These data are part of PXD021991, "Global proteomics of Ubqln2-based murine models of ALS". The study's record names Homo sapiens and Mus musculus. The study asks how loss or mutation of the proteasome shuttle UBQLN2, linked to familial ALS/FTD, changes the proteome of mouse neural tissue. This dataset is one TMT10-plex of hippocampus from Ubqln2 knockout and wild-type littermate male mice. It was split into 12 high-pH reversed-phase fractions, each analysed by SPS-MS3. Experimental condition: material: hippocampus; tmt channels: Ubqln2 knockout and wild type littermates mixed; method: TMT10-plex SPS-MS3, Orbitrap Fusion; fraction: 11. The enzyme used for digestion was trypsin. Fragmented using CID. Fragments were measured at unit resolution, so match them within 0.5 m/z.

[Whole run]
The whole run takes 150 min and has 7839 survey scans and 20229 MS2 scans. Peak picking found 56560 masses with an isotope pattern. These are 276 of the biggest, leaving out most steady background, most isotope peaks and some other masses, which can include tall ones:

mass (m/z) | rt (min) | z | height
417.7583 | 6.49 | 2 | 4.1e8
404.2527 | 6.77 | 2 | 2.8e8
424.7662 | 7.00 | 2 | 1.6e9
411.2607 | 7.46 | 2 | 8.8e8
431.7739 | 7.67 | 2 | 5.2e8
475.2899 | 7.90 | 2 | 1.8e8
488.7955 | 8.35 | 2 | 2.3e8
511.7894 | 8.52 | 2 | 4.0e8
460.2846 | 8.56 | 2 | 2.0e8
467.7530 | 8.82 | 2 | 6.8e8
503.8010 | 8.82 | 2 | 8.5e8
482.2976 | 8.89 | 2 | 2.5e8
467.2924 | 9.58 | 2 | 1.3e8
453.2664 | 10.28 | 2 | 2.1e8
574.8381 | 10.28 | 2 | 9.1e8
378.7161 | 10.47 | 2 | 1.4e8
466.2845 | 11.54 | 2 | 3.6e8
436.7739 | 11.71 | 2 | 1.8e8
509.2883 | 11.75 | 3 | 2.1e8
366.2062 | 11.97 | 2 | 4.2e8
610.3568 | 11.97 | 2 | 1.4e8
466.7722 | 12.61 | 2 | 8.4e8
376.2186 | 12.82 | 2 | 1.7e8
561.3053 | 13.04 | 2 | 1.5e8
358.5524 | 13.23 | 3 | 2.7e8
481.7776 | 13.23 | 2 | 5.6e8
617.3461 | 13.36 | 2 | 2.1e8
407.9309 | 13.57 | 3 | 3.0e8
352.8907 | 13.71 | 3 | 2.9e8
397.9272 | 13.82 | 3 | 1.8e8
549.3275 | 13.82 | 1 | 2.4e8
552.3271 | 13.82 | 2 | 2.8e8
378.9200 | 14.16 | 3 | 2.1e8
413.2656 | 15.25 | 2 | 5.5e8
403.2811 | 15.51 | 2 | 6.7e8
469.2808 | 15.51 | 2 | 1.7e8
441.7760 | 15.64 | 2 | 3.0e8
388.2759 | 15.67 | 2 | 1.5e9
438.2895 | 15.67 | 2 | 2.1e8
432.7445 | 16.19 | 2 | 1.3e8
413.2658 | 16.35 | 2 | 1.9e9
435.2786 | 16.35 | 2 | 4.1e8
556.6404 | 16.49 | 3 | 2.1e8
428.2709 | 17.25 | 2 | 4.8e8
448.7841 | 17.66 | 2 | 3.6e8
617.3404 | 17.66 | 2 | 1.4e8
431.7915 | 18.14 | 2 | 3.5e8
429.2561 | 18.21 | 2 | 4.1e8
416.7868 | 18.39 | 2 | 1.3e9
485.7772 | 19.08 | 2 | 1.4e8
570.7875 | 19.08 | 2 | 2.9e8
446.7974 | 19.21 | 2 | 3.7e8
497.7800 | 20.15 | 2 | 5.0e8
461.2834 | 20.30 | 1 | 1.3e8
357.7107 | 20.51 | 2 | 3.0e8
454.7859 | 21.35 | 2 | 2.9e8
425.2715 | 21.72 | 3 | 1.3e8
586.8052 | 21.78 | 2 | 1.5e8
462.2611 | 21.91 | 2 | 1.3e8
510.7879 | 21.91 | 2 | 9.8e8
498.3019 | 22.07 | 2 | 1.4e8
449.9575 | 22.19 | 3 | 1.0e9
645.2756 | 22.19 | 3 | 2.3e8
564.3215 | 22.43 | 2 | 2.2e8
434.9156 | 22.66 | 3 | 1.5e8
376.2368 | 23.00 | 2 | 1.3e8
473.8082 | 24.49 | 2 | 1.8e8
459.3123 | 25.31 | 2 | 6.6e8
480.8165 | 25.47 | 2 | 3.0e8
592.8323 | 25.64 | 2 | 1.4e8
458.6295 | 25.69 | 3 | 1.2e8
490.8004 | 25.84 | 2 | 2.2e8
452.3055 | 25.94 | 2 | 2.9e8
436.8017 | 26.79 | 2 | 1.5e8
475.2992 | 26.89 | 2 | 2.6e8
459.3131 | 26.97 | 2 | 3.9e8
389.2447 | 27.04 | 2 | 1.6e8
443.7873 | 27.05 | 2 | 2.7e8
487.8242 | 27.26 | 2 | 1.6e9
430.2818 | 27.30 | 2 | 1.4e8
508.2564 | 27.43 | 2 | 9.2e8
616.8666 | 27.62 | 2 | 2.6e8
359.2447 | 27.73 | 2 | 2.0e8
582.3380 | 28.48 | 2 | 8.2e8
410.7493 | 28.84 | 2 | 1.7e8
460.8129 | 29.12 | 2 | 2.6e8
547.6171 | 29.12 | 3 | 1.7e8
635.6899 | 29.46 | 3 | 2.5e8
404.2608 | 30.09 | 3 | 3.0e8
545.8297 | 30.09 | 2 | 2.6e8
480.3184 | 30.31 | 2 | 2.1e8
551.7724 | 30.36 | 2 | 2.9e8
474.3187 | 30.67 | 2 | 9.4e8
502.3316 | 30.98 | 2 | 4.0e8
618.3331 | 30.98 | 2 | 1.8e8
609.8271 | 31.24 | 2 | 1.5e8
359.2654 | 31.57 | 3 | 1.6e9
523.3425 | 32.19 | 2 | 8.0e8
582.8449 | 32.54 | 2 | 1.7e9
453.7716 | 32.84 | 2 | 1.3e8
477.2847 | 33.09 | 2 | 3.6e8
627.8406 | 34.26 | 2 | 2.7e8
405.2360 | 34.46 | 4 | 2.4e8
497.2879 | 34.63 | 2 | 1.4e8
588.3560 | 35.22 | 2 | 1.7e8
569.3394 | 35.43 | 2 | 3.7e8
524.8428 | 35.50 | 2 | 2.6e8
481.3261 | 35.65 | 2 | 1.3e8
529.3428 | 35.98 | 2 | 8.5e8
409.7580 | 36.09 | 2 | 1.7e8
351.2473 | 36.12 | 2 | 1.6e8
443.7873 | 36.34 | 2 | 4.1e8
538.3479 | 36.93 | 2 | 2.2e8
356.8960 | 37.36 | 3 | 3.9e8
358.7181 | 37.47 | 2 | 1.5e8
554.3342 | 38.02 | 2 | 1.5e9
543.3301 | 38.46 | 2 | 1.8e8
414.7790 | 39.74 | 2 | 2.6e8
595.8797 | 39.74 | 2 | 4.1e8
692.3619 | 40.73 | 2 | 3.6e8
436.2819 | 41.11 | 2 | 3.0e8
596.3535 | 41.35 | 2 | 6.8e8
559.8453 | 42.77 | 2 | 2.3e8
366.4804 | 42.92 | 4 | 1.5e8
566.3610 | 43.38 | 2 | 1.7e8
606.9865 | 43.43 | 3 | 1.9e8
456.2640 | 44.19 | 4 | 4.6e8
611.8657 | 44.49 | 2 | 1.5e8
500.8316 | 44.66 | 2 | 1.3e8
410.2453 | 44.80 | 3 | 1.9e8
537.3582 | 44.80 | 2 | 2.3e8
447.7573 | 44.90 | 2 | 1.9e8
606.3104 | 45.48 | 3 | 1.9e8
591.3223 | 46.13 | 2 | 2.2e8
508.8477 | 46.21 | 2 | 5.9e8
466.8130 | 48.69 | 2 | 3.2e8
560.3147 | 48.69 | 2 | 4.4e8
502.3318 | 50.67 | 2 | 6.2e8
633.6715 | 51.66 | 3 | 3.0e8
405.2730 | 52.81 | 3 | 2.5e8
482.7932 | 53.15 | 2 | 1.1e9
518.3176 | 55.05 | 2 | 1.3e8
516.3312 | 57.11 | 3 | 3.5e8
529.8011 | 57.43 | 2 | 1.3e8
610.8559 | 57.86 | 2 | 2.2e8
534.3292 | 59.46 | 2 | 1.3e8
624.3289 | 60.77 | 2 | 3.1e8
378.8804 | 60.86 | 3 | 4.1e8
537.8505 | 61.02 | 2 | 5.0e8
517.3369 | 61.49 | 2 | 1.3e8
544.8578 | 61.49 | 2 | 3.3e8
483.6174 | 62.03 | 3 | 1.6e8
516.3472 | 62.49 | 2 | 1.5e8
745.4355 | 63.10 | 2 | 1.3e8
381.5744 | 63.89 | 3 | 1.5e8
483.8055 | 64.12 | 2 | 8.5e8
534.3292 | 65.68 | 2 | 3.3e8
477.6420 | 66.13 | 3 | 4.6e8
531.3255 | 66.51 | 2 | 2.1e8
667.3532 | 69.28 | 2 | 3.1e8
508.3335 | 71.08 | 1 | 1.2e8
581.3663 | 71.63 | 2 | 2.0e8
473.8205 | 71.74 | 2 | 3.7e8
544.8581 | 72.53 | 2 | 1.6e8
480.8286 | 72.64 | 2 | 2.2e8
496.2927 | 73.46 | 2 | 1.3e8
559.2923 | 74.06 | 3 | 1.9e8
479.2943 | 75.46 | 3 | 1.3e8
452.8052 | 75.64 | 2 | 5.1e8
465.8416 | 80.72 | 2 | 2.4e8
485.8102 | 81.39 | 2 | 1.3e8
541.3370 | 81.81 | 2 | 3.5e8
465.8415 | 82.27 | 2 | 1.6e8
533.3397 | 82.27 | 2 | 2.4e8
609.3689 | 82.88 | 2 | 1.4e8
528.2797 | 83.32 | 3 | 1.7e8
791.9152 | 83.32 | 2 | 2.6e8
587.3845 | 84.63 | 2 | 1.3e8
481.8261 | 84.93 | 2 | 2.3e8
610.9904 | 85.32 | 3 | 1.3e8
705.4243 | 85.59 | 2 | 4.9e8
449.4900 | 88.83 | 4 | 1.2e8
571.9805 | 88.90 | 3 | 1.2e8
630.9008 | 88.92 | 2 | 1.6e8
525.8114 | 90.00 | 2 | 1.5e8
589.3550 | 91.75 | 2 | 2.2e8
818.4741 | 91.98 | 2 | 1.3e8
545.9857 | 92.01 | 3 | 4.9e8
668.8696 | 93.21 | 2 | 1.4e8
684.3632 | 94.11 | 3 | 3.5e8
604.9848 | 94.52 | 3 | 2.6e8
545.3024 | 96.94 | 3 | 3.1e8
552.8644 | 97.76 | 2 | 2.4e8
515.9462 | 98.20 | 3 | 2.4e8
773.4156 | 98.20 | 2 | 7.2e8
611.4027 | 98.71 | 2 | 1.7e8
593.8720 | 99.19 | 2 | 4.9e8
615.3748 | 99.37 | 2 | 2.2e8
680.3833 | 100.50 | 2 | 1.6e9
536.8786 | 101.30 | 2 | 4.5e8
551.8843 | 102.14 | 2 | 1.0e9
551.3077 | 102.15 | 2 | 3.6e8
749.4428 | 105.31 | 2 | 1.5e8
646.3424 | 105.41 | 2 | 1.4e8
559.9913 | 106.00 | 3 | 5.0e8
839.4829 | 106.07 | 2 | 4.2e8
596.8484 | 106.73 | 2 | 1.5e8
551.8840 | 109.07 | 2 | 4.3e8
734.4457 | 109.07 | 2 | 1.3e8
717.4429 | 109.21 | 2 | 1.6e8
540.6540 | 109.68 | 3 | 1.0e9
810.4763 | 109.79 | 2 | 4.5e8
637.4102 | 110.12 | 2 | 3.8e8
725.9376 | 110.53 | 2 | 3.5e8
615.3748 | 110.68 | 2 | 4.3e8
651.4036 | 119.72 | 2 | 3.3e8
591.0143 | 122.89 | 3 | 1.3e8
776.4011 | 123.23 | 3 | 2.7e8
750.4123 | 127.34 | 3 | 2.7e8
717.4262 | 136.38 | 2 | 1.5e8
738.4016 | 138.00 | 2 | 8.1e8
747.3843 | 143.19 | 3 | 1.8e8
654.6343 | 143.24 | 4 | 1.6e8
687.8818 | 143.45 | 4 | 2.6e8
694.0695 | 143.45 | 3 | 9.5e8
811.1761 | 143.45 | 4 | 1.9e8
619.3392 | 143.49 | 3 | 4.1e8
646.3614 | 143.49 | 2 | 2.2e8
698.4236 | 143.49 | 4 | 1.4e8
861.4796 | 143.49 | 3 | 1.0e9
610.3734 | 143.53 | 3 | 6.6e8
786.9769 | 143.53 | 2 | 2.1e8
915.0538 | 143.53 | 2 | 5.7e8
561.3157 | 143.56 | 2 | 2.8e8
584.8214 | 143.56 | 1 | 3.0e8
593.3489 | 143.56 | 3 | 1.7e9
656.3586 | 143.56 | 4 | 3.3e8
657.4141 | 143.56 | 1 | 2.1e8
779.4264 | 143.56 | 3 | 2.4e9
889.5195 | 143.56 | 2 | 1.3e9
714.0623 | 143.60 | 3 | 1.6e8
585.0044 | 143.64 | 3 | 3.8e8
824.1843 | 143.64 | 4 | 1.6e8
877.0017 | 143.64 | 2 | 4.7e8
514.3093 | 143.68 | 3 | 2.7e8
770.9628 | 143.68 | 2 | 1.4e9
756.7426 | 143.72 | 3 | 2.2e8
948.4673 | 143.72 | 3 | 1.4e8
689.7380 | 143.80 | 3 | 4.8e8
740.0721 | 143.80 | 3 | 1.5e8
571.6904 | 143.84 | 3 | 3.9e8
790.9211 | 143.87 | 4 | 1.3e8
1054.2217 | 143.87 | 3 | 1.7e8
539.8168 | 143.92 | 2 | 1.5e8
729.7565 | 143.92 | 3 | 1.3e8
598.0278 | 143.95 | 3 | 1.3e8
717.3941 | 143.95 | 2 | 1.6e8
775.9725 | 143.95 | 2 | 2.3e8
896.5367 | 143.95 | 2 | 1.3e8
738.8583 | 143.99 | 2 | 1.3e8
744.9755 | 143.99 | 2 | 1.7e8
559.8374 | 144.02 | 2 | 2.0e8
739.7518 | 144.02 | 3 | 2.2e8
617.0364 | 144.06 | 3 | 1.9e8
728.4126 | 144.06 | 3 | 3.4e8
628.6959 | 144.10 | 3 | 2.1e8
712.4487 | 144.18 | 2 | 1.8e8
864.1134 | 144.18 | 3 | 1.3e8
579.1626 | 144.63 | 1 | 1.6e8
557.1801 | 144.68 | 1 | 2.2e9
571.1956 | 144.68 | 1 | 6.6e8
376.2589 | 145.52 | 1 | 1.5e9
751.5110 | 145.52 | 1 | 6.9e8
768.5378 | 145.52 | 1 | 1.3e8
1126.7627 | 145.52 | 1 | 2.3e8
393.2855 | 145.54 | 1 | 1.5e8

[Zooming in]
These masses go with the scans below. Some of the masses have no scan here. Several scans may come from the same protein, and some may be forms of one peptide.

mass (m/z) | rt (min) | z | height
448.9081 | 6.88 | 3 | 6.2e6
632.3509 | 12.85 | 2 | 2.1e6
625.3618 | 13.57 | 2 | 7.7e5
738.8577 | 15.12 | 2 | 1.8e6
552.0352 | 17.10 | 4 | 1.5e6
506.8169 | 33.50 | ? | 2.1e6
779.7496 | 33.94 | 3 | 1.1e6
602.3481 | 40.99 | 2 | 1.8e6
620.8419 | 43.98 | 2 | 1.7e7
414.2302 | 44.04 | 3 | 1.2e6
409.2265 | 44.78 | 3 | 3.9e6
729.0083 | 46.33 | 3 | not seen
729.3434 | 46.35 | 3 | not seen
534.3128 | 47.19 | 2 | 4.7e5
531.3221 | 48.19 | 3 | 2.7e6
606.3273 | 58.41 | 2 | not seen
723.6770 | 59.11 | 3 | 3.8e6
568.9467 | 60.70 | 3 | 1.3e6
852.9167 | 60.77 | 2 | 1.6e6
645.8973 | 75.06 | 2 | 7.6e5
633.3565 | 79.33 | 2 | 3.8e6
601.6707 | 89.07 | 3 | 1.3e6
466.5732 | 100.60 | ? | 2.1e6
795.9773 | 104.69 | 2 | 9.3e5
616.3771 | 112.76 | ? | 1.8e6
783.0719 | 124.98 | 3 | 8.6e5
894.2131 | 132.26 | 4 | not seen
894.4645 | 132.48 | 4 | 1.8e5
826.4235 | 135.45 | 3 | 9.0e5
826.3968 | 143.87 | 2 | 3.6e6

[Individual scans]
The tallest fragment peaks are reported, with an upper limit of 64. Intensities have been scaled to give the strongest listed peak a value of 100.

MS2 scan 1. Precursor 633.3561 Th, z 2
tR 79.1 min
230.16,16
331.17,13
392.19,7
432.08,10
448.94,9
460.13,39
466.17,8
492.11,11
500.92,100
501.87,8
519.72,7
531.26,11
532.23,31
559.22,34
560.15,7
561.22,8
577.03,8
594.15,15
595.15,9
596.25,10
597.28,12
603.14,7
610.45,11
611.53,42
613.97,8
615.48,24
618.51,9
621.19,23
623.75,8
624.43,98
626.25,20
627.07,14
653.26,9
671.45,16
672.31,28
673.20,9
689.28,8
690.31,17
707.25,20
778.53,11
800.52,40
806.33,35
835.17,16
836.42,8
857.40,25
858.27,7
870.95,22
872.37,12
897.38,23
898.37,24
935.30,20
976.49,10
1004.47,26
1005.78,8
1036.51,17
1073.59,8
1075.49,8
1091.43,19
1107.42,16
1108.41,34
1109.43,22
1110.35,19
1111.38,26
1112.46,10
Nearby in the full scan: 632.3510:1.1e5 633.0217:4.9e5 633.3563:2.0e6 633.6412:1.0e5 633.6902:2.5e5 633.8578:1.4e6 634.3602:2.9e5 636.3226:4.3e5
ID: (+229.16)-TEVLQGFSR
Confidence: very strong, 99%
Protein: Rap1 GTPase-activating protein 1 (Rap1gap, A2ALS5)
Fragment matches:
mz,ion
466.17,y4
594.15,y5 +Q
707.25,y6 +L
806.33,y7 +V
935.30,y8 +E
331.17,b1 +(+229.16)-T
460.13,b2 +E
559.22,b3 +V
672.31,b4 +L
800.52,b5 +Q
857.40,b6 +G
1004.47,b7 +F
1091.43,b8 +S
392.19,y3-NH3
689.28,y6-H2O
1073.59,b8-H2O
432.08,a2
531.26,a3
976.49,a7
624.43,precursor-H2O 2+
560.15,b3 M+1
673.20,b4 M+1
858.27,b6 M+1

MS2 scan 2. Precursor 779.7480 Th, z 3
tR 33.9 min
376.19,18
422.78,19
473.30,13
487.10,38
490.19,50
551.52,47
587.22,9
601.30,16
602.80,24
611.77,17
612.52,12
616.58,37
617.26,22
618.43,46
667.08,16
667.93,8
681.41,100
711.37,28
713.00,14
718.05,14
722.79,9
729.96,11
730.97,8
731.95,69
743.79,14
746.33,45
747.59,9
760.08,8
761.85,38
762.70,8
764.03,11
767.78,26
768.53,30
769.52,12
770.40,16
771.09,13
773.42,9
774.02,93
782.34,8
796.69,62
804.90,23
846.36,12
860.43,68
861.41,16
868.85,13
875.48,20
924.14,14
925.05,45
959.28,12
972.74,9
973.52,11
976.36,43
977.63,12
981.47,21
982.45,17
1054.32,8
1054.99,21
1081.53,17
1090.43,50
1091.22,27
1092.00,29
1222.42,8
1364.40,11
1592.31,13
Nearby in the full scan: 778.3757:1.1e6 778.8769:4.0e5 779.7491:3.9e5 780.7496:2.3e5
ID: (+229.16)-K(+229.16)QEEQMETEQQNK(+229.16)
Confidence: very strong, 99%
Protein: PC4 and SFRS1-interacting protein (Psip1, Q99JF8)
Fragment matches:
mz,ion
376.19,y1 +K(+229.16)
490.19,y2 +N
618.43,y3 +Q
746.33,y4 +Q
875.48,y5 +E
976.36,y6 +T
1364.40,y9 +QME
747.59,y10 2+ +E
587.22,b1 +(+229.16)-K(+229.16)
422.78,b3 2+ +QE
973.52,b4 +E
487.10,b4 2+
551.52,b5 2+ +Q
616.58,b6 2+ +M
681.41,b7 2+ +E
731.95,b8 2+ +T
796.69,b9 2+ +E
860.43,b10 2+ +Q
981.47,b12 2+ +QN
473.30,y2-NH3
601.30,y3-NH3
722.79,b8-H2O 2+
774.02,precursor-H2O 3+

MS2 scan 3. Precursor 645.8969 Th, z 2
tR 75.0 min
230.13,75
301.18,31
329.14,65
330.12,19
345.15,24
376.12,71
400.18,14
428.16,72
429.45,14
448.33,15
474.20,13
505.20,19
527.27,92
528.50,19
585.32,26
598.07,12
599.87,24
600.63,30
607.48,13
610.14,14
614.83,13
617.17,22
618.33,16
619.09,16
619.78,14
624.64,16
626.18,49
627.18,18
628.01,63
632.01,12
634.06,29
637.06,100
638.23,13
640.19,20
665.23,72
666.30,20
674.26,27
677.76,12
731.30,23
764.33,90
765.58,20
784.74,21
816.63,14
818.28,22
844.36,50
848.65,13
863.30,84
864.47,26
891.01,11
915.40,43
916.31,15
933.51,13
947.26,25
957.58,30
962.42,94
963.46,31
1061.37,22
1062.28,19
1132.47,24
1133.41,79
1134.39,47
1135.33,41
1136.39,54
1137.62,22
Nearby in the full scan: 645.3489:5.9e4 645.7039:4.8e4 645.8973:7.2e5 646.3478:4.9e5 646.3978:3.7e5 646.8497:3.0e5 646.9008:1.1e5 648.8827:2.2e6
ID: (+229.16)-VVVVC(+57.02)EK(+229.16)
Confidence: very strong, 99%
Protein: Calmodulin-binding transcription activator 1 (Camta1, A2A891) (or a close relative)
Fragment matches:
mz,ion
376.12,y1 +K(+229.16)
505.20,y2 +E
665.23,y3 +C(+57.02)
764.33,y4 +V
863.30,y5 +V
962.42,y6 +V
329.14,b1 +(+229.16)-V
428.16,b2 +V
527.27,b3 +V
915.40,b6 +VC(+57.02)E
301.18,a1
400.18,a2
637.06,precursor-H2O 2+
666.30,y3 M+1
864.47,y5 M+1
916.31,b6 M+1
963.46,y6 M+1

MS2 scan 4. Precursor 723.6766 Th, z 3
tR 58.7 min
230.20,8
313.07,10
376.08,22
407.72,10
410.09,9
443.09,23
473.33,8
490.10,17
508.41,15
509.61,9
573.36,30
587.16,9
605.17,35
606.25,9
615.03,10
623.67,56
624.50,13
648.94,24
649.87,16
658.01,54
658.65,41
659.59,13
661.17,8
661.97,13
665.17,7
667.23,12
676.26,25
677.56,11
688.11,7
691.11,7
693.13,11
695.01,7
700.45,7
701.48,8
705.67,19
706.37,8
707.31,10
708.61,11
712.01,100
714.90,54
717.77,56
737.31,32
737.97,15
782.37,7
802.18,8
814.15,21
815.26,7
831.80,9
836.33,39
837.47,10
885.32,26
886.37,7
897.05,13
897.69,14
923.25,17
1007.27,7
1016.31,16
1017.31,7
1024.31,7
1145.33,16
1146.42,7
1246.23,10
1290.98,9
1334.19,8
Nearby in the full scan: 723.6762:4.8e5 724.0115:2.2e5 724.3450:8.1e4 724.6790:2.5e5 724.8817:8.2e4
ID: (+229.16)-GPGC(+57.02)NVAMETSC(+57.02)ADNK(+229.16)
Confidence: very strong, 99%
Protein: Teneurin-2 (Tenm2, Q9WTS5)
Fragment matches:
mz,ion
376.08,y1 +K(+229.16)
490.10,y2 +N
605.17,y3 +D
676.26,y4 +A
836.33,y5 +C(+57.02)
923.25,y6 +S
1024.31,y7 +T
814.15,b6
407.72,b6 2+
885.32,b7 +A
443.09,b7 2+
1016.31,b8 +M
1145.33,b9 +E
573.36,b9 2+
623.67,b10 2+ +T
667.23,b11 2+ +S
897.69,b15 2+
587.16,y3-H2O
1007.27,y7-NH3
658.01,b11-H2O 2+
717.77,precursor-H2O 3+
606.25,y3 M+1
815.26,b6 M+1
837.47,y5 M+1
886.37,b7 M+1
1017.31,b8 M+1
1146.42,b9 M+1

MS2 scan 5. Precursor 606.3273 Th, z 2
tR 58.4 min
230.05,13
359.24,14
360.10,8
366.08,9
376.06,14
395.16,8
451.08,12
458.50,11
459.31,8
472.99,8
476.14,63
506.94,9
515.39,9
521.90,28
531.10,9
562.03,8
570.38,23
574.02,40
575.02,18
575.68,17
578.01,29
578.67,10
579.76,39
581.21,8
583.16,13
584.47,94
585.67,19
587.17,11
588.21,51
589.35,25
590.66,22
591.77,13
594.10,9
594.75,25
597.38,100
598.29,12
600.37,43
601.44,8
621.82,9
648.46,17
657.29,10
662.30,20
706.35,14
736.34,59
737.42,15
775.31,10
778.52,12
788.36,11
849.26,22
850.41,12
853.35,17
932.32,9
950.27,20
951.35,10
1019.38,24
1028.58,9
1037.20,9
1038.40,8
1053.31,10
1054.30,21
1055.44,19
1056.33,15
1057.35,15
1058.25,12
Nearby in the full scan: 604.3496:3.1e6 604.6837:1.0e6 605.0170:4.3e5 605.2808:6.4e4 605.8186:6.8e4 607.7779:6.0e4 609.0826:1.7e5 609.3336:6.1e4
ID: (+229.16)-EFTEITSR
Confidence: strong, 85%
Protein: SH3 domain-containing YSC84-like protein 1 (Sh3yl1, O08641)
Fragment matches:
mz,ion
476.14,y4
706.35,y6 +TE
853.35,y7 +F
359.24,b1 +(+229.16)-E
736.34,b4 +FTE
849.26,b5 +I
950.27,b6 +T
587.17,y5-H2O
588.21,y5-NH3
932.32,b6-H2O
1019.38,b7-H2O
597.38,precursor-H2O 2+
737.42,b4 M+1
850.41,b5 M+1
951.35,b6 M+1

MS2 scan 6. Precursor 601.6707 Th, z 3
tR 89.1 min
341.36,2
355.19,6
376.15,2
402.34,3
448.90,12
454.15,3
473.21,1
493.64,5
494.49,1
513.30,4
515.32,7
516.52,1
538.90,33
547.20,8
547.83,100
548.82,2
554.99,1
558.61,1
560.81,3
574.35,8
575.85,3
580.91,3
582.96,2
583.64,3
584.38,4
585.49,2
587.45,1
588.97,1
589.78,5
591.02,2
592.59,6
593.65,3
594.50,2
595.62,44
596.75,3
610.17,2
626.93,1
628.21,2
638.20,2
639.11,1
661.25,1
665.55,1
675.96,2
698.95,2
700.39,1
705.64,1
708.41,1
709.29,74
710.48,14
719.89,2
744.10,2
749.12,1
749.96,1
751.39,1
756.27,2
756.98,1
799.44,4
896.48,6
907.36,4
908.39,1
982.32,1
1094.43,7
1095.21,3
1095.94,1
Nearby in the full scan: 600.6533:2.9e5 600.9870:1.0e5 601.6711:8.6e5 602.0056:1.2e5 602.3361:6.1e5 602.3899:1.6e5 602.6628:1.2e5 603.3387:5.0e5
ID: (+229.16)-APDPVPTPGPASAQLR
Confidence: strong, 90%
Protein: Acyl-CoA (8-3)-desaturase (Fads1, Q920L1)
Fragment matches:
mz,ion
574.35,y5
799.44,y8 +GPA
896.48,y9 +P
448.90,y9 2+
547.83,y11 2+ +PT
513.30,b3 +(+229.16)-APD
709.29,b5 +PV
907.36,b7 +PT
538.90,y11-H2O 2+
595.62,precursor-H2O 3+
710.48,b5 M+1
908.39,b7 M+1

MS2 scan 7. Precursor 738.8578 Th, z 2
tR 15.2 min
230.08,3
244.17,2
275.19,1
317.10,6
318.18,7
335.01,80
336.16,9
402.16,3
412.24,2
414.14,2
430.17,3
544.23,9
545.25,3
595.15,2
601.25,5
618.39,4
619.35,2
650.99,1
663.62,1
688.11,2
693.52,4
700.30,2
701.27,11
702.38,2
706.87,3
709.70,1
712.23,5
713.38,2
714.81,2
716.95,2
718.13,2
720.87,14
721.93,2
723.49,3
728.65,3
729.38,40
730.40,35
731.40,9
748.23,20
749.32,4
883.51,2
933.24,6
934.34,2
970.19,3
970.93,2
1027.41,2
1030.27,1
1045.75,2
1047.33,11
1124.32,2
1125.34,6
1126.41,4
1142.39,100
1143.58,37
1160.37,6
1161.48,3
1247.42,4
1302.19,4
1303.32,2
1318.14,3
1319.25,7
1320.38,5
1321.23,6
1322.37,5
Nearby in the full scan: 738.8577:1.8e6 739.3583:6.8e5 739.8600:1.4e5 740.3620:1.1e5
ID: (+229.16)-SLNGQPGSGDC(+57.02)R
Confidence: very strong, 99%
Protein: 5-hydroxytryptamine receptor 1A (Htr1a, Q64264)
Fragment matches:
mz,ion
335.01,y2 +C(+57.02)R
748.23,y7
933.24,y9 +GQ
1047.33,y10 +N
1160.37,y11 +L
430.17,b2 +(+229.16)-SL
544.23,b3 +N
601.25,b4 +G
729.38,b5 +Q
883.51,b7 +PG
1027.41,b9 +SG
1142.39,b10 +D
712.23,b5-NH3
402.16,a2
701.27,a5
545.25,b3 M+1
713.38,b5-NH3 M+1
749.32,y7 M+1
934.34,y9 M+1
1143.58,b10 M+1
1161.48,y11 M+1

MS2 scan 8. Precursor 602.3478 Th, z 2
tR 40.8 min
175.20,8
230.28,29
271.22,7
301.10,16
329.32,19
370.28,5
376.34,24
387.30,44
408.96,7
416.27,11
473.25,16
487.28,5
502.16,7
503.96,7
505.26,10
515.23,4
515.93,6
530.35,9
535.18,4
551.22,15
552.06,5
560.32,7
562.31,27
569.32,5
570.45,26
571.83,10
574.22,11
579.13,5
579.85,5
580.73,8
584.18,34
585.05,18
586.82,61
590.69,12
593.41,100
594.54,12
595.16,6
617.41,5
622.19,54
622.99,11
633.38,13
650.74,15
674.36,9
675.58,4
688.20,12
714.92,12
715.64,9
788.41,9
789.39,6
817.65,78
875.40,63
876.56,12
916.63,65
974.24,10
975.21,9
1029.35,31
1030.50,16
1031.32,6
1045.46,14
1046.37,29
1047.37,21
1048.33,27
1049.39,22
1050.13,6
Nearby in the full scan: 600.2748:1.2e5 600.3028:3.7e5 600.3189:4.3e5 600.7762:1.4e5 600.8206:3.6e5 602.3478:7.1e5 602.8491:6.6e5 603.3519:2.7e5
ID: (+229.16)-VSNSAEVIR
Confidence: very strong, 99%
Protein: DNA repair protein XRCC4 (Xrcc4, Q924T3)
Fragment matches:
mz,ion
175.20,y1 +R
387.30,y3 +VI
674.36,y6 +SAE
788.41,y7 +N
875.40,y8 +S
329.32,b1 +(+229.16)-V
416.27,b2 +S
530.35,b3 +N
617.41,b4 +S
817.65,b6 +AE
916.63,b7 +V
271.22,y2-NH3
370.28,y3-NH3
569.32,y5-H2O
570.45,y5-NH3
301.10,a1
593.41,precursor-H2O 2+
876.56,y8 M+1

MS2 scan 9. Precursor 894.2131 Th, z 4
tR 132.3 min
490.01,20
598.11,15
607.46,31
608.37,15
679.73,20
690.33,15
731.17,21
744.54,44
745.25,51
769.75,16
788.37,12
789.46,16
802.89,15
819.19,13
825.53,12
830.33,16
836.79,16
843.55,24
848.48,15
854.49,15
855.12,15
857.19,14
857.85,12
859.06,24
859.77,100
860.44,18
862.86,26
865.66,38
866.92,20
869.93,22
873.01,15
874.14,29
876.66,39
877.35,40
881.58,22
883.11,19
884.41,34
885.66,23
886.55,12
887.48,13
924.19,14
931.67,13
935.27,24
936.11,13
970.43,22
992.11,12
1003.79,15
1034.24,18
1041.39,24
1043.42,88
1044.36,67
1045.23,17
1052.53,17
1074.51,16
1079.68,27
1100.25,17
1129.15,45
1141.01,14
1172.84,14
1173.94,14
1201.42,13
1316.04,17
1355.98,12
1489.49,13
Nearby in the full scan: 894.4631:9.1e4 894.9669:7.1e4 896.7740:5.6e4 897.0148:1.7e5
ID: (+229.16)-VTAAEATAETGSGLPGAGSDLAVTGSDAVGPGSGGK(+229.16)
Confidence: strong, 90%
Protein: A-kinase anchoring protein 17A (Akap17a, A0AAA9WW07)
Fragment matches:
mz,ion
788.37,y7
887.48,y8 +V
859.06,y17 2+
1100.25,y23 2+
1316.04,y28 2+
745.25,y15 2+ or b14 2+
1043.42,y22 2+ or b21 2+

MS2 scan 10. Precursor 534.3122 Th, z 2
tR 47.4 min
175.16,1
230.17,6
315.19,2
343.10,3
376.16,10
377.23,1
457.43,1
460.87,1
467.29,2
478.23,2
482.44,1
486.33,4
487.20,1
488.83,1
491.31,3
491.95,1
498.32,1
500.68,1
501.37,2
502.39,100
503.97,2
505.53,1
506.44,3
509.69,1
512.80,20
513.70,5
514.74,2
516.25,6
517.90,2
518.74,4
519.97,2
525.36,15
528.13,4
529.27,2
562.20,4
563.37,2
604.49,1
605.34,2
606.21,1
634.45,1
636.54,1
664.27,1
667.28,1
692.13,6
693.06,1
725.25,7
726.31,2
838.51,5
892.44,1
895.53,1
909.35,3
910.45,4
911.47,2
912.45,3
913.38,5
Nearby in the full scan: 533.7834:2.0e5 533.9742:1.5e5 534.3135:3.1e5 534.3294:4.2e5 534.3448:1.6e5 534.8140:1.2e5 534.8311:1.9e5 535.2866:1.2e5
ID: unassigned

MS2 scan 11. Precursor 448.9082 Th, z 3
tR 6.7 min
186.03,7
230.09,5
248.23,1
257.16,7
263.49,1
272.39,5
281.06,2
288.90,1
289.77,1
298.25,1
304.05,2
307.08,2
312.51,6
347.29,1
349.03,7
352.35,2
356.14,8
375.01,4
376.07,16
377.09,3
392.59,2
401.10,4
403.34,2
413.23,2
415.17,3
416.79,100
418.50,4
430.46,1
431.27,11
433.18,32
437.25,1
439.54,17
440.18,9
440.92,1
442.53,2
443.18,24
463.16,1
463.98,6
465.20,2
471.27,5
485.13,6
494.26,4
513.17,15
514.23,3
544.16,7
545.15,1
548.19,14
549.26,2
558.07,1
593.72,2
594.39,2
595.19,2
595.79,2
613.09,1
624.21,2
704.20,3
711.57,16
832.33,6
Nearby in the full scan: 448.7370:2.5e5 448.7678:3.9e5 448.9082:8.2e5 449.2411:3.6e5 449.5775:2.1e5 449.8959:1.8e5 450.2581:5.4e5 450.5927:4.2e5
ID: (+229.16)-ANEC(+57.02)QHK(+229.16)
Confidence: very strong, 98%
Protein: Citron Rho-interacting kinase (Cit, P49025)
Fragment matches:
mz,ion
376.07,y1 +K(+229.16)
513.17,y2 +H
401.10,y4 2+ +C(+57.02)Q
415.17,b2 +(+229.16)-AN
544.16,b3 +E
704.20,b4 +C(+57.02)
832.33,b5 +Q
416.79,b5 2+
485.13,b6 2+ +H
443.18,precursor-H2O 3+
377.09,y1 M+1
514.23,y2 M+1
545.15,b3 M+1

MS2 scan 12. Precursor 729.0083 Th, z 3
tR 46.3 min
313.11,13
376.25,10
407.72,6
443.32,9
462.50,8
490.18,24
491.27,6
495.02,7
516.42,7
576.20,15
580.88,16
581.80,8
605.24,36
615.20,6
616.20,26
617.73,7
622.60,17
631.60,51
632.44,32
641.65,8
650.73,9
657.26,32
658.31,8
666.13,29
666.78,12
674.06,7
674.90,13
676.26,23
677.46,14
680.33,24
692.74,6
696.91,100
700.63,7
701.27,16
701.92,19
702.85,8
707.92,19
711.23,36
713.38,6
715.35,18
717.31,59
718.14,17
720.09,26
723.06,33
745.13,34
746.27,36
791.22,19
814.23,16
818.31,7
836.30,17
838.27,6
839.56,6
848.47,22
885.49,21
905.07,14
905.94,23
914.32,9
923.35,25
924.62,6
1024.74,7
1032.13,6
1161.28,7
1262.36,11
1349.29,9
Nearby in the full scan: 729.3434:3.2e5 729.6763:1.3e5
Relative to scan 4, this peptide measures about 16.00 Da heavier. Recurring here: that scan's b7, b7 2+, y1, y2, y3, y4, y5 and y6. Moved by the same mass, divided by the ion's charge: scan 4's b9 to 1161.28, b10 2+ to 631.60.
ID: (+229.16)-GPGC(+57.02)NVAM(+15.99)ETSC(+57.02)ADNK(+229.16)
Confidence: very strong, 99%
Protein: Teneurin-2 (Tenm2, Q9WTS5)
Fragment matches:
mz,ion
376.25,y1 +K(+229.16)
490.18,y2 +N
605.24,y3 +D
676.26,y4 +A
836.30,y5 +C(+57.02)
923.35,y6 +S
650.73,y9 2+ +M(+15.99)ET
715.35,b5
814.23,b6 +V
407.72,b6 2+
885.49,b7 +A
443.32,b7 2+
1161.28,b9 +M(+15.99)E
1262.36,b10 +T
631.60,b10 2+
791.22,b13 2+ +SC(+57.02)A
848.47,b14 2+ +D
818.31,y5-H2O
641.65,y9-H2O 2+
746.27,b12-H2O 2+
723.06,precursor-H2O 3+
491.27,y2 M+1

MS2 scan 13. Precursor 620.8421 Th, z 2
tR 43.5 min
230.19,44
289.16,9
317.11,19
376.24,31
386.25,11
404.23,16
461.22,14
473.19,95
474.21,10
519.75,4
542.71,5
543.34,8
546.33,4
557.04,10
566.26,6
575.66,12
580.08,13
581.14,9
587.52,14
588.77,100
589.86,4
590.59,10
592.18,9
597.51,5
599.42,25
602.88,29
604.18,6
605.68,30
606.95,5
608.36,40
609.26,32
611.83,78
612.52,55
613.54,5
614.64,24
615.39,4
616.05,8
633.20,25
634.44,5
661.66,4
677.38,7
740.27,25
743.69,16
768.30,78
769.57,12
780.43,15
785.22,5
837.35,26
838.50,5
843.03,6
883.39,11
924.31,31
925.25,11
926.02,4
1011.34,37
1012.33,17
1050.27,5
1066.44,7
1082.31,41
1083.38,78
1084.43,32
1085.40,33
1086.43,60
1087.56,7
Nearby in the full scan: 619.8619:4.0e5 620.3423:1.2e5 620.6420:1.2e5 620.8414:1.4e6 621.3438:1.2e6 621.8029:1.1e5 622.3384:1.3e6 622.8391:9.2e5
ID: (+229.16)-SSGFC(+57.02)PK(+229.16)
Confidence: very strong, 99%
Protein: Choline transporter-like protein 1 (Slc44a1, Q6X893)
Fragment matches:
mz,ion
376.24,y1 +K(+229.16)
473.19,y2 +P
633.20,y3 +C(+57.02)
780.43,y4 +F
837.35,y5 +G
924.31,y6 +S
317.11,b1 +(+229.16)-S
404.23,b2 +S
461.22,b3 +G
608.36,b4 +F
768.30,b5 +C(+57.02)
386.25,b2-H2O
289.16,a1
740.27,a5
611.83,precursor-H2O 2+
474.21,y2 M+1
838.50,y5 M+1
925.25,y6 M+1

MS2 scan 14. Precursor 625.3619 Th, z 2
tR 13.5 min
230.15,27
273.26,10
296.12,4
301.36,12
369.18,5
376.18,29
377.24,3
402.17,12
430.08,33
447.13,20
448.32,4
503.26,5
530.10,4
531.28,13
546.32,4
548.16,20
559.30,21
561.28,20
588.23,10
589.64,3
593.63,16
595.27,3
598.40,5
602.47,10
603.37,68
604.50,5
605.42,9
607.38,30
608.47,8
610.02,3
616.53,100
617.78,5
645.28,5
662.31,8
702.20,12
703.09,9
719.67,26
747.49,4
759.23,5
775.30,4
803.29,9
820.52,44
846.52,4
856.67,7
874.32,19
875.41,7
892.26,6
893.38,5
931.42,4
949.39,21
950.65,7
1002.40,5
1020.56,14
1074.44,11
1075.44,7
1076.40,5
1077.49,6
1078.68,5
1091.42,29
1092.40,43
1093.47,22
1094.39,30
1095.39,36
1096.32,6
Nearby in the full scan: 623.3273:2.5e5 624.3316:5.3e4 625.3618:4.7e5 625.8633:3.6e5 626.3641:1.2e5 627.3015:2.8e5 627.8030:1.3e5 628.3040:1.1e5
ID: (+229.16)-AETGNTAK(+229.16)
Confidence: very strong, 99%
Protein: Neuron navigator 3 (Nav3, Q80TN7)
Fragment matches:
mz,ion
376.18,y1 +K(+229.16)
447.13,y2 +A
548.16,y3 +T
662.31,y4 +N
820.52,y6 +TG
949.39,y7 +E
430.08,b2 +(+229.16)-AE
531.28,b3 +T
588.23,b4 +G
702.20,b5 +N
803.29,b6 +T
874.32,b7 +A
645.28,y4-NH3
931.42,y7-H2O
273.26,a1
402.17,a2
503.26,a3
775.30,a6
616.53,precursor-H2O 2+
377.24,y1 M+1
448.32,y2 M+1
875.41,b7 M+1

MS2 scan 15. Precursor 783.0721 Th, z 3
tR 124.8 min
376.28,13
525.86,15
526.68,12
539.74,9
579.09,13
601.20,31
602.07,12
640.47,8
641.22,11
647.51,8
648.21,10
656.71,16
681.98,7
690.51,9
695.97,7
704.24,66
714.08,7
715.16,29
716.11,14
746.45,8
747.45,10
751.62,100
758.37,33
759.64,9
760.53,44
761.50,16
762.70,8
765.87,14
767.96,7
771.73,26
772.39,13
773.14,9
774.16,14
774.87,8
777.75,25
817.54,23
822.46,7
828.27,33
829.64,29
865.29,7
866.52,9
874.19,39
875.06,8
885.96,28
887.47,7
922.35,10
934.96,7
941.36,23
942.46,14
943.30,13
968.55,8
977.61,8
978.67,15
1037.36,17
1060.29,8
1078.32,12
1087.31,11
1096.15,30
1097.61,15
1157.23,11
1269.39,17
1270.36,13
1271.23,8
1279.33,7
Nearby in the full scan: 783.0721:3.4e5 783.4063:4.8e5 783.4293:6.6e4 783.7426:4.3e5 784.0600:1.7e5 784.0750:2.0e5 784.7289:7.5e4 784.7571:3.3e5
ID: (+229.16)-YSYDLNGNLHLLNPGNSAR
Confidence: very strong, 99%
Protein: Teneurin-2 (Tenm2, Q9WTS5)
Fragment matches:
mz,ion
601.20,y6
715.16,y7 +N
828.27,y8 +L
941.36,y9 +L
539.74,y10 2+ +H
681.98,y13 2+ +GNL
758.37,b4
1269.39,b9
704.24,b10 2+ +H
760.53,b11 2+ +L
874.19,b13 2+ +LN
922.35,b14 2+ +P
602.07,y6 M+1
716.11,y7 M+1
942.46,y9 M+1
1270.36,b9 M+1

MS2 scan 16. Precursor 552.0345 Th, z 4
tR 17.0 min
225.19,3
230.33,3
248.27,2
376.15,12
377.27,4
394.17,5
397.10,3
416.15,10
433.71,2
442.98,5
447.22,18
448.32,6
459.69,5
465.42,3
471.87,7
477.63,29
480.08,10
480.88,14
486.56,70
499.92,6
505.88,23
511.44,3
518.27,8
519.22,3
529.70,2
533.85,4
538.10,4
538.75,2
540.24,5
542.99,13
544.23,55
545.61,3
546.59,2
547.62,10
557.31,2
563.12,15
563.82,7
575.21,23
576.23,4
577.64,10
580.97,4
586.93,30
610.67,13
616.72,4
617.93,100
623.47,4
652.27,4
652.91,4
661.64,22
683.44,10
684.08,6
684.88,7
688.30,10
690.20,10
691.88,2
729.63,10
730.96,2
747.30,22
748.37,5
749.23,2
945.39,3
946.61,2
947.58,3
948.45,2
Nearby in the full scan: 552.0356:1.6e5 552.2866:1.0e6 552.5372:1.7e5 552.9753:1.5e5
ID: (+229.16)-K(+229.16)AEGDC(+57.02)DSHGDGAAK(+229.16)
Confidence: very strong, 99%
Protein: Neuron navigator 3 (Nav3, Q80TN7)
Fragment matches:
mz,ion
376.15,y1 +K(+229.16)
447.22,y2 +A
518.27,y3 +A
575.21,y4 +G
690.20,y5 +D
747.30,y6 +G
486.56,y8 2+ +SH
416.15,y10 3+ +C(+57.02)D
394.17,b3 2+ +(+229.16)-K(+229.16)AE
480.08,b5 2+ +GD
617.93,b7 2+ +C(+57.02)D
661.64,b8 2+ +S
729.63,b9 2+ +H
505.88,b10 3+ +G
563.12,b12 3+ +DG
586.93,b13 3+ +A
610.67,b14 3+ +A
477.63,y8-NH3 2+ or y8-H2O 2+
544.23,y9 2+ or b11 3+
547.62,precursor-H2O 4+
377.27,y1 M+1
448.32,y2 M+1
519.22,y3 M+1
576.23,y4 M+1
748.37,y6 M+1

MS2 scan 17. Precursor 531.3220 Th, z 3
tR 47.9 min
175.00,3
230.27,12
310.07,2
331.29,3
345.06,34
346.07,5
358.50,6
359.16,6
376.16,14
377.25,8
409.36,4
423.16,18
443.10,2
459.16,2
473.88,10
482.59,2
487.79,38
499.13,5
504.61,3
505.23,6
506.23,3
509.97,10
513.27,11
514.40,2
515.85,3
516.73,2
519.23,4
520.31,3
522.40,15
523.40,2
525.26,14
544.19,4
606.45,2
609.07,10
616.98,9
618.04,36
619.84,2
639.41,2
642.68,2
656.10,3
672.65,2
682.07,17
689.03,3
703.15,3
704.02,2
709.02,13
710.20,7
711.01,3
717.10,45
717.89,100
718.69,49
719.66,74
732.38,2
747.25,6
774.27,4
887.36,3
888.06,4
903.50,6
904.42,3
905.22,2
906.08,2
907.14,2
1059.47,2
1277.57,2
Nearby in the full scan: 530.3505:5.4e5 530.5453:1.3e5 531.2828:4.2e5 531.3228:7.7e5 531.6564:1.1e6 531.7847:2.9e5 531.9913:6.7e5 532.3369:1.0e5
ID: (+229.16)-QFIEARLEK(+229.16)
Confidence: very strong, 99%
Protein: DENN domain-containing protein 1C (DENND1C, Q8IV53, Homo sapiens)
Fragment matches:
mz,ion
376.16,y1 +K(+229.16)
774.27,y4 +RLE
423.16,y5 2+ +A
747.25,b4
359.16,y1-NH3
487.79,y6 2+ or b6 2+
609.07,b8 2+ or y8-H2O 2+
618.04,y8 2+ or y3
525.26,precursor-H2O 3+

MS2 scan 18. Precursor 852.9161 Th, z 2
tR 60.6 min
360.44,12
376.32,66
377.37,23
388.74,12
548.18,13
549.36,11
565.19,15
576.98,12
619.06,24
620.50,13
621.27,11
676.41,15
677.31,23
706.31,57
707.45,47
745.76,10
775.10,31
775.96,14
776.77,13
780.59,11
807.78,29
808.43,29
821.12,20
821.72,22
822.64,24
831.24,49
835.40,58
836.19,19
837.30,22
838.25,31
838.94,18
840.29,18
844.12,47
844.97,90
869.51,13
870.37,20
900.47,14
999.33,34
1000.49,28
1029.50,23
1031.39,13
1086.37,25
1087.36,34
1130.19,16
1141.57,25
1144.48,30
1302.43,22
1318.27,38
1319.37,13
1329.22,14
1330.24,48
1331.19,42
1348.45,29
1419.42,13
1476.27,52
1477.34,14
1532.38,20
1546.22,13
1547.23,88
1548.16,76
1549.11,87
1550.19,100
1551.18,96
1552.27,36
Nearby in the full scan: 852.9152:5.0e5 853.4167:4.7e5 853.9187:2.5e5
ID: (+229.16)-GTC(+57.02)QC(+57.02)YSGWK(+229.16)
Confidence: strong, 90%
Protein: Teneurin-2 (Tenm2, Q9WTS5)
Fragment matches:
mz,ion
376.32,y1 +K(+229.16)
619.06,y3 +GW
706.31,y4 +S
869.51,y5 +Y
1029.50,y6 +C(+57.02)
548.18,b3 +(+229.16)-GTC(+57.02)
676.41,b4 +Q
999.33,b6 +C(+57.02)Y
1086.37,b7 +S
844.12,precursor-H2O 2+
377.37,y1 M+1

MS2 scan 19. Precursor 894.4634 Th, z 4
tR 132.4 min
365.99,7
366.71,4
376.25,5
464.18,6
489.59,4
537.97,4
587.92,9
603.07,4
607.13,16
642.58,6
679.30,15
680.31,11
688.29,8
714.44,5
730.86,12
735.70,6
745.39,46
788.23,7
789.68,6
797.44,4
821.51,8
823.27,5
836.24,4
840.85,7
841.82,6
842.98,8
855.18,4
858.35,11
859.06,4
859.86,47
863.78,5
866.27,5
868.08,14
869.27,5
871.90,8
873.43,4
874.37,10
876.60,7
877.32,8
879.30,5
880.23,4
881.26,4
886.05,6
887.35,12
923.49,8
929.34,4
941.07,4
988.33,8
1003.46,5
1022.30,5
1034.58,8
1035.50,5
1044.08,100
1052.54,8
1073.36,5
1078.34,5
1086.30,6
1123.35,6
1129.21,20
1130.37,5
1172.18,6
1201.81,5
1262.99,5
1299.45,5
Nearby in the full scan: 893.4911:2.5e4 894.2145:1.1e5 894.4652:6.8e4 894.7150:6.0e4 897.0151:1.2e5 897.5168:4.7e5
ID: (+229.16)-VTAAEATAETGSGLPGAGSDLAVTGSDAVGPGSGGK(+229.16) isolated at M+1
Confidence: strong, 90%
Protein: A-kinase anchoring protein 17A (Akap17a, A0AAA9WW07)
Fragment matches:
mz,ion
376.25,y1 +K(+229.16)
887.35,y8
1172.18,y25 2+
873.43,b7
587.92,b10 2+ +AET
688.29,b13 2+ +GSG
886.05,b18 2+
714.44,y6-NH3
745.39,y15 2+ or b14 2+
1034.58,b21-H2O 2+ or y22-H2O 2+

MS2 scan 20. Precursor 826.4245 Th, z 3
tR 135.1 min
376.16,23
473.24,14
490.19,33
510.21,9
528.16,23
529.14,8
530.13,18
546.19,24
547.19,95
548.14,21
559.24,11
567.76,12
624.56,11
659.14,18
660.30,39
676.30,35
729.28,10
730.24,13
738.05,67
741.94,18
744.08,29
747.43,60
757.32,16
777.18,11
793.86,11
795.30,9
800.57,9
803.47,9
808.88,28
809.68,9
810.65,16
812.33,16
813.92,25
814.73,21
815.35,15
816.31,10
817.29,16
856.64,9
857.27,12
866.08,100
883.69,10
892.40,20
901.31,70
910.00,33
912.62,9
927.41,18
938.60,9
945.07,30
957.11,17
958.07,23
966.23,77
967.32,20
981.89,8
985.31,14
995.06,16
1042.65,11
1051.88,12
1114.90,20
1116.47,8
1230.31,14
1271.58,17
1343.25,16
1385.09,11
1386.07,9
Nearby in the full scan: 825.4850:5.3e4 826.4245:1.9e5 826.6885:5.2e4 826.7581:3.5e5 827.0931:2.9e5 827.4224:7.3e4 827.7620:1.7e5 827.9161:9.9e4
ID: TFPTVNPSTGEVIC(+57.02)QVAEGNK(+229.16)
Confidence: very strong, 99%
Protein: Aldehyde dehydrogenase, mitochondrial (Aldh2, P47738)
Fragment matches:
mz,ion
376.16,y1 +K(+229.16)
490.19,y2 +N
547.19,y3 +G
676.30,y4 +E
747.43,y5 +A
567.76,y8 2+ +C(+57.02)QV
738.05,y11 2+ +EVI
817.29,y13 2+ +TG
1114.90,y19 2+
546.19,b5
660.30,b6 +N
757.32,b7 +P
866.08,b16 2+
901.31,b17 2+ +A
1051.88,b20 2+ +EGN
1116.47,y8-H2O
528.16,b5-H2O
927.41,b9-H2O
892.40,b17-H2O 2+
473.24,y2-NH3 or b9 2+
966.23,b18 2+ or y16 2+
529.14,b5-H2O M+1
548.14,y3 M+1

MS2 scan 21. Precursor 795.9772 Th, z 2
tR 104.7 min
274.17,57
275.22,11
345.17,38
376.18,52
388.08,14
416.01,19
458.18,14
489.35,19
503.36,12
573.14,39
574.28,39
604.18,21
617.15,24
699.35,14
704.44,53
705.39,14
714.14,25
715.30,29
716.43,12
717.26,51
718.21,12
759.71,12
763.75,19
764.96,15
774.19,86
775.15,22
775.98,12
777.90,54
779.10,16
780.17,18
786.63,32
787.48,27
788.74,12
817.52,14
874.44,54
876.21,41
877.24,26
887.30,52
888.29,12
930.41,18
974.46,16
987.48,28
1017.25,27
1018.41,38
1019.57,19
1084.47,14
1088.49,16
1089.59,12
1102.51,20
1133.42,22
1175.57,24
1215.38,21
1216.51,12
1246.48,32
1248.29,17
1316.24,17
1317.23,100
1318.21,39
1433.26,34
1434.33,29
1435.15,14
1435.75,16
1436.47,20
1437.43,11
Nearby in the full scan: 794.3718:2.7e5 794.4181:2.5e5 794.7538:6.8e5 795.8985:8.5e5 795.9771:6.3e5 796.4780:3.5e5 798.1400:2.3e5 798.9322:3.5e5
ID: (+229.16)-DASTLGLSQIK(+229.16)
Confidence: very strong, 99%
Protein: Dual E2 ubiquitin-conjugating enzyme/E3 ubiquitin-protein ligase BIRC6 (Birc6, O88738)
Fragment matches:
mz,ion
376.18,y1 +K(+229.16)
489.35,y2 +I
617.15,y3 +Q
704.44,y4 +S
817.52,y5 +L
874.44,y6 +G
987.48,y7 +L
1088.49,y8 +T
1175.57,y9 +S
1246.48,y10 +A
345.17,b1 +(+229.16)-D
416.01,b2 +A
503.36,b3 +S
604.18,b4 +T
717.26,b5 +L
774.19,b6 +G
887.30,b7 +L
974.46,b8 +S
1102.51,b9 +Q
1215.38,b10 +I
699.35,b5-H2O
1084.47,b9-H2O
388.08,a2
786.63,precursor-H2O 2+
705.39,y4 M+1
718.21,b5 M+1
775.15,b6 M+1
888.29,b7 M+1
1089.59,y8 M+1
1216.51,b10 M+1

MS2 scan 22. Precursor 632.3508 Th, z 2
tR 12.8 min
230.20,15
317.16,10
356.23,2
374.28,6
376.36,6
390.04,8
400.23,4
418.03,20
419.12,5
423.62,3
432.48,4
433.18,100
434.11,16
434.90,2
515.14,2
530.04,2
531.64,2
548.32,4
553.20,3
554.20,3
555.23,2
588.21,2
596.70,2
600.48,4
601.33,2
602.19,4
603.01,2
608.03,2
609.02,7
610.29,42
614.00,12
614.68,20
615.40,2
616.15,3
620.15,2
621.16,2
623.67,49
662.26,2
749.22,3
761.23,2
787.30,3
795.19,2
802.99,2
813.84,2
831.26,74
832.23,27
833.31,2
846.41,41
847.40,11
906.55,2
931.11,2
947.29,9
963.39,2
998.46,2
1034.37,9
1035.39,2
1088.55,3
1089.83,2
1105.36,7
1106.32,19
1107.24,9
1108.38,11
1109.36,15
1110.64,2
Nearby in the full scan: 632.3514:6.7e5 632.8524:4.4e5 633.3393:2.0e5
ID: (+229.16)-STPSNN(+0.98)GK(+229.16)
Confidence: very strong, 99%
Protein: BSD domain-containing protein 1 (Bsdc1, Q80Y55)
Fragment matches:
mz,ion
376.36,y1 +K(+229.16)
433.18,y2 +G
548.32,y3 +N(+0.98)
662.26,y4 +N
749.22,y5 +S
846.41,y6 +P
423.62,y6 2+
947.29,y7 +T
317.16,b1 +(+229.16)-S
418.03,b2 +T
602.19,b4 +PS
831.26,b6 +NN(+0.98)
400.23,b2-H2O
390.04,a2
623.67,precursor-H2O 2+
419.12,b2 M+1
434.11,y2 M+1
603.01,b4 M+1
832.23,b6 M+1
847.40,y6 M+1

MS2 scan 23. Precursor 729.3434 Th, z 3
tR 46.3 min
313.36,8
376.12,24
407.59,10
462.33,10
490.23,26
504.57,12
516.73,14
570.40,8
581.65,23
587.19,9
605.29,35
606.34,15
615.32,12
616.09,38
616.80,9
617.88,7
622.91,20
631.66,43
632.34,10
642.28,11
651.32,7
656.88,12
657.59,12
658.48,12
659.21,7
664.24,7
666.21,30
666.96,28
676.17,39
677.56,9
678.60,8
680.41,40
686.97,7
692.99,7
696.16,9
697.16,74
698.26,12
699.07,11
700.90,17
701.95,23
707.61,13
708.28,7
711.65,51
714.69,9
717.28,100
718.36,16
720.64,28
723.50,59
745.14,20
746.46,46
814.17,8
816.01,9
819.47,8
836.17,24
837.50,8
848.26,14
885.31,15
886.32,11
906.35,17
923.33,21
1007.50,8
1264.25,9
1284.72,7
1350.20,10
ID: (+229.16)-GPGC(+57.02)NVAM(+15.99)ETSC(+57.02)ADNK(+229.16) isolated at M+1
Confidence: very strong, 98%
Protein: Teneurin-2 (Tenm2, Q9WTS5)
Fragment matches:
mz,ion
376.12,y1 +K(+229.16)
490.23,y2 +N
605.29,y3 +D
676.17,y4 +A
836.17,y5 +C(+57.02)
923.33,y6 +S
462.33,y6 2+
814.17,b6
885.31,b7 +A
516.73,b8 2+ +M(+15.99)
581.65,b9 2+ +E
631.66,b10 2+ +T
848.26,b14 2+
587.19,y3-H2O
659.21,y4-NH3
906.35,y6-NH3
1007.50,y7-NH3
697.16,b5-H2O
622.91,b10-H2O 2+
666.21,b11-H2O 2+
746.46,b12-H2O 2+
606.34,y3 M+1
698.26,b5-H2O M+1
886.32,b7 M+1

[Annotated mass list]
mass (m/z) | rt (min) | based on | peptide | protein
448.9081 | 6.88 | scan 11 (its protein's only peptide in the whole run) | (+229.16)-ANEC(+57.02)QHK(+229.16) | Cit (rests on one peptide)
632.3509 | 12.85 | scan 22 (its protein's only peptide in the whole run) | (+229.16)-STPSNN(+0.98)GK(+229.16) | Bsdc1 (rests on one peptide)
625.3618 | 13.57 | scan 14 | (+229.16)-AETGNTAK(+229.16) | Nav3
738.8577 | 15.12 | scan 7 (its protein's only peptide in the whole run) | (+229.16)-SLNGQPGSGDC(+57.02)R | Htr1a (rests on one peptide)
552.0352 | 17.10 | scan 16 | (+229.16)-K(+229.16)AEGDC(+57.02)DSHGDGAAK(+229.16) | Nav3
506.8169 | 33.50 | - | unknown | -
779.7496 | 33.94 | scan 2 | (+229.16)-K(+229.16)QEEQMETEQQNK(+229.16) | Psip1
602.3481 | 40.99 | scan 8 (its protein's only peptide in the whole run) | (+229.16)-VSNSAEVIR | Xrcc4 (rests on one peptide)
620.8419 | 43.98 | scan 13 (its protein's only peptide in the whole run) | (+229.16)-SSGFC(+57.02)PK(+229.16) | Slc44a1 (rests on one peptide)
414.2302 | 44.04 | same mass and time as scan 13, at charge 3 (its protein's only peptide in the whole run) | (+229.16)-SSGFC(+57.02)PK(+229.16) | Slc44a1 (rests on one peptide)
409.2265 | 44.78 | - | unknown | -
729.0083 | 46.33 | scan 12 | (+229.16)-GPGC(+57.02)NVAM(+15.99)ETSC(+57.02)ADNK(+229.16) | Tenm2
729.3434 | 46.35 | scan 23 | (+229.16)-GPGC(+57.02)NVAM(+15.99)ETSC(+57.02)ADNK(+229.16) isolated at M+1 | Tenm2
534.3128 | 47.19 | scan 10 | unknown | -
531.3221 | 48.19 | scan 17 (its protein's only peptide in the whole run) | (+229.16)-QFIEARLEK(+229.16) | DENND1C (rests on one peptide)
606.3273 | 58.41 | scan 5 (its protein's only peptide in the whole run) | (+229.16)-EFTEITSR | Sh3yl1 (rests on one peptide)
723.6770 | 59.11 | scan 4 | (+229.16)-GPGC(+57.02)NVAMETSC(+57.02)ADNK(+229.16) | Tenm2
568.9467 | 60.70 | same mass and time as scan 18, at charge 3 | (+229.16)-GTC(+57.02)QC(+57.02)YSGWK(+229.16) | Tenm2
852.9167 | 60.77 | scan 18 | (+229.16)-GTC(+57.02)QC(+57.02)YSGWK(+229.16) | Tenm2
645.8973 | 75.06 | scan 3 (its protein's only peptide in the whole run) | (+229.16)-VVVVC(+57.02)EK(+229.16) | Camta1 (or a close relative) (rests on one peptide)
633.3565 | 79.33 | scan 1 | (+229.16)-TEVLQGFSR | Rap1gap
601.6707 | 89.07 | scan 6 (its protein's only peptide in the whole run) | (+229.16)-APDPVPTPGPASAQLR | Fads1 (rests on one peptide)
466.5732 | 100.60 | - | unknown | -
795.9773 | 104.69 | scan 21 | (+229.16)-DASTLGLSQIK(+229.16) | Birc6
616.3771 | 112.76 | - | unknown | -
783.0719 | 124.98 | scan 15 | (+229.16)-YSYDLNGNLHLLNPGNSAR | Tenm2
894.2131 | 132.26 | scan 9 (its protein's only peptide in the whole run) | (+229.16)-VTAAEATAETGSGLPGAGSDLAVTGSDAVGPGSGGK(+229.16) | Akap17a (rests on one peptide)
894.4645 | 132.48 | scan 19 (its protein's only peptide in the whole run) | (+229.16)-VTAAEATAETGSGLPGAGSDLAVTGSDAVGPGSGGK(+229.16) isolated at M+1 | Akap17a (rests on one peptide)
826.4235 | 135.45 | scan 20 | TFPTVNPSTGEVIC(+57.02)QVAEGNK(+229.16) | Aldh2
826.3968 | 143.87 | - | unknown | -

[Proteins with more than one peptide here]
- Scans 4, 12, 15, 18 and 23: 3 peptides of Teneurin-2 (Tenm2, Q9WTS5). These scans cover residues 620-629, 827-842 and 2214-2232 of its 2764 residues.
- Scans 14 and 16: 2 peptides of Neuron navigator 3 (Nav3, Q80TN7). These scans cover residues 947-961 and 1828-1835 of its 2359 residues.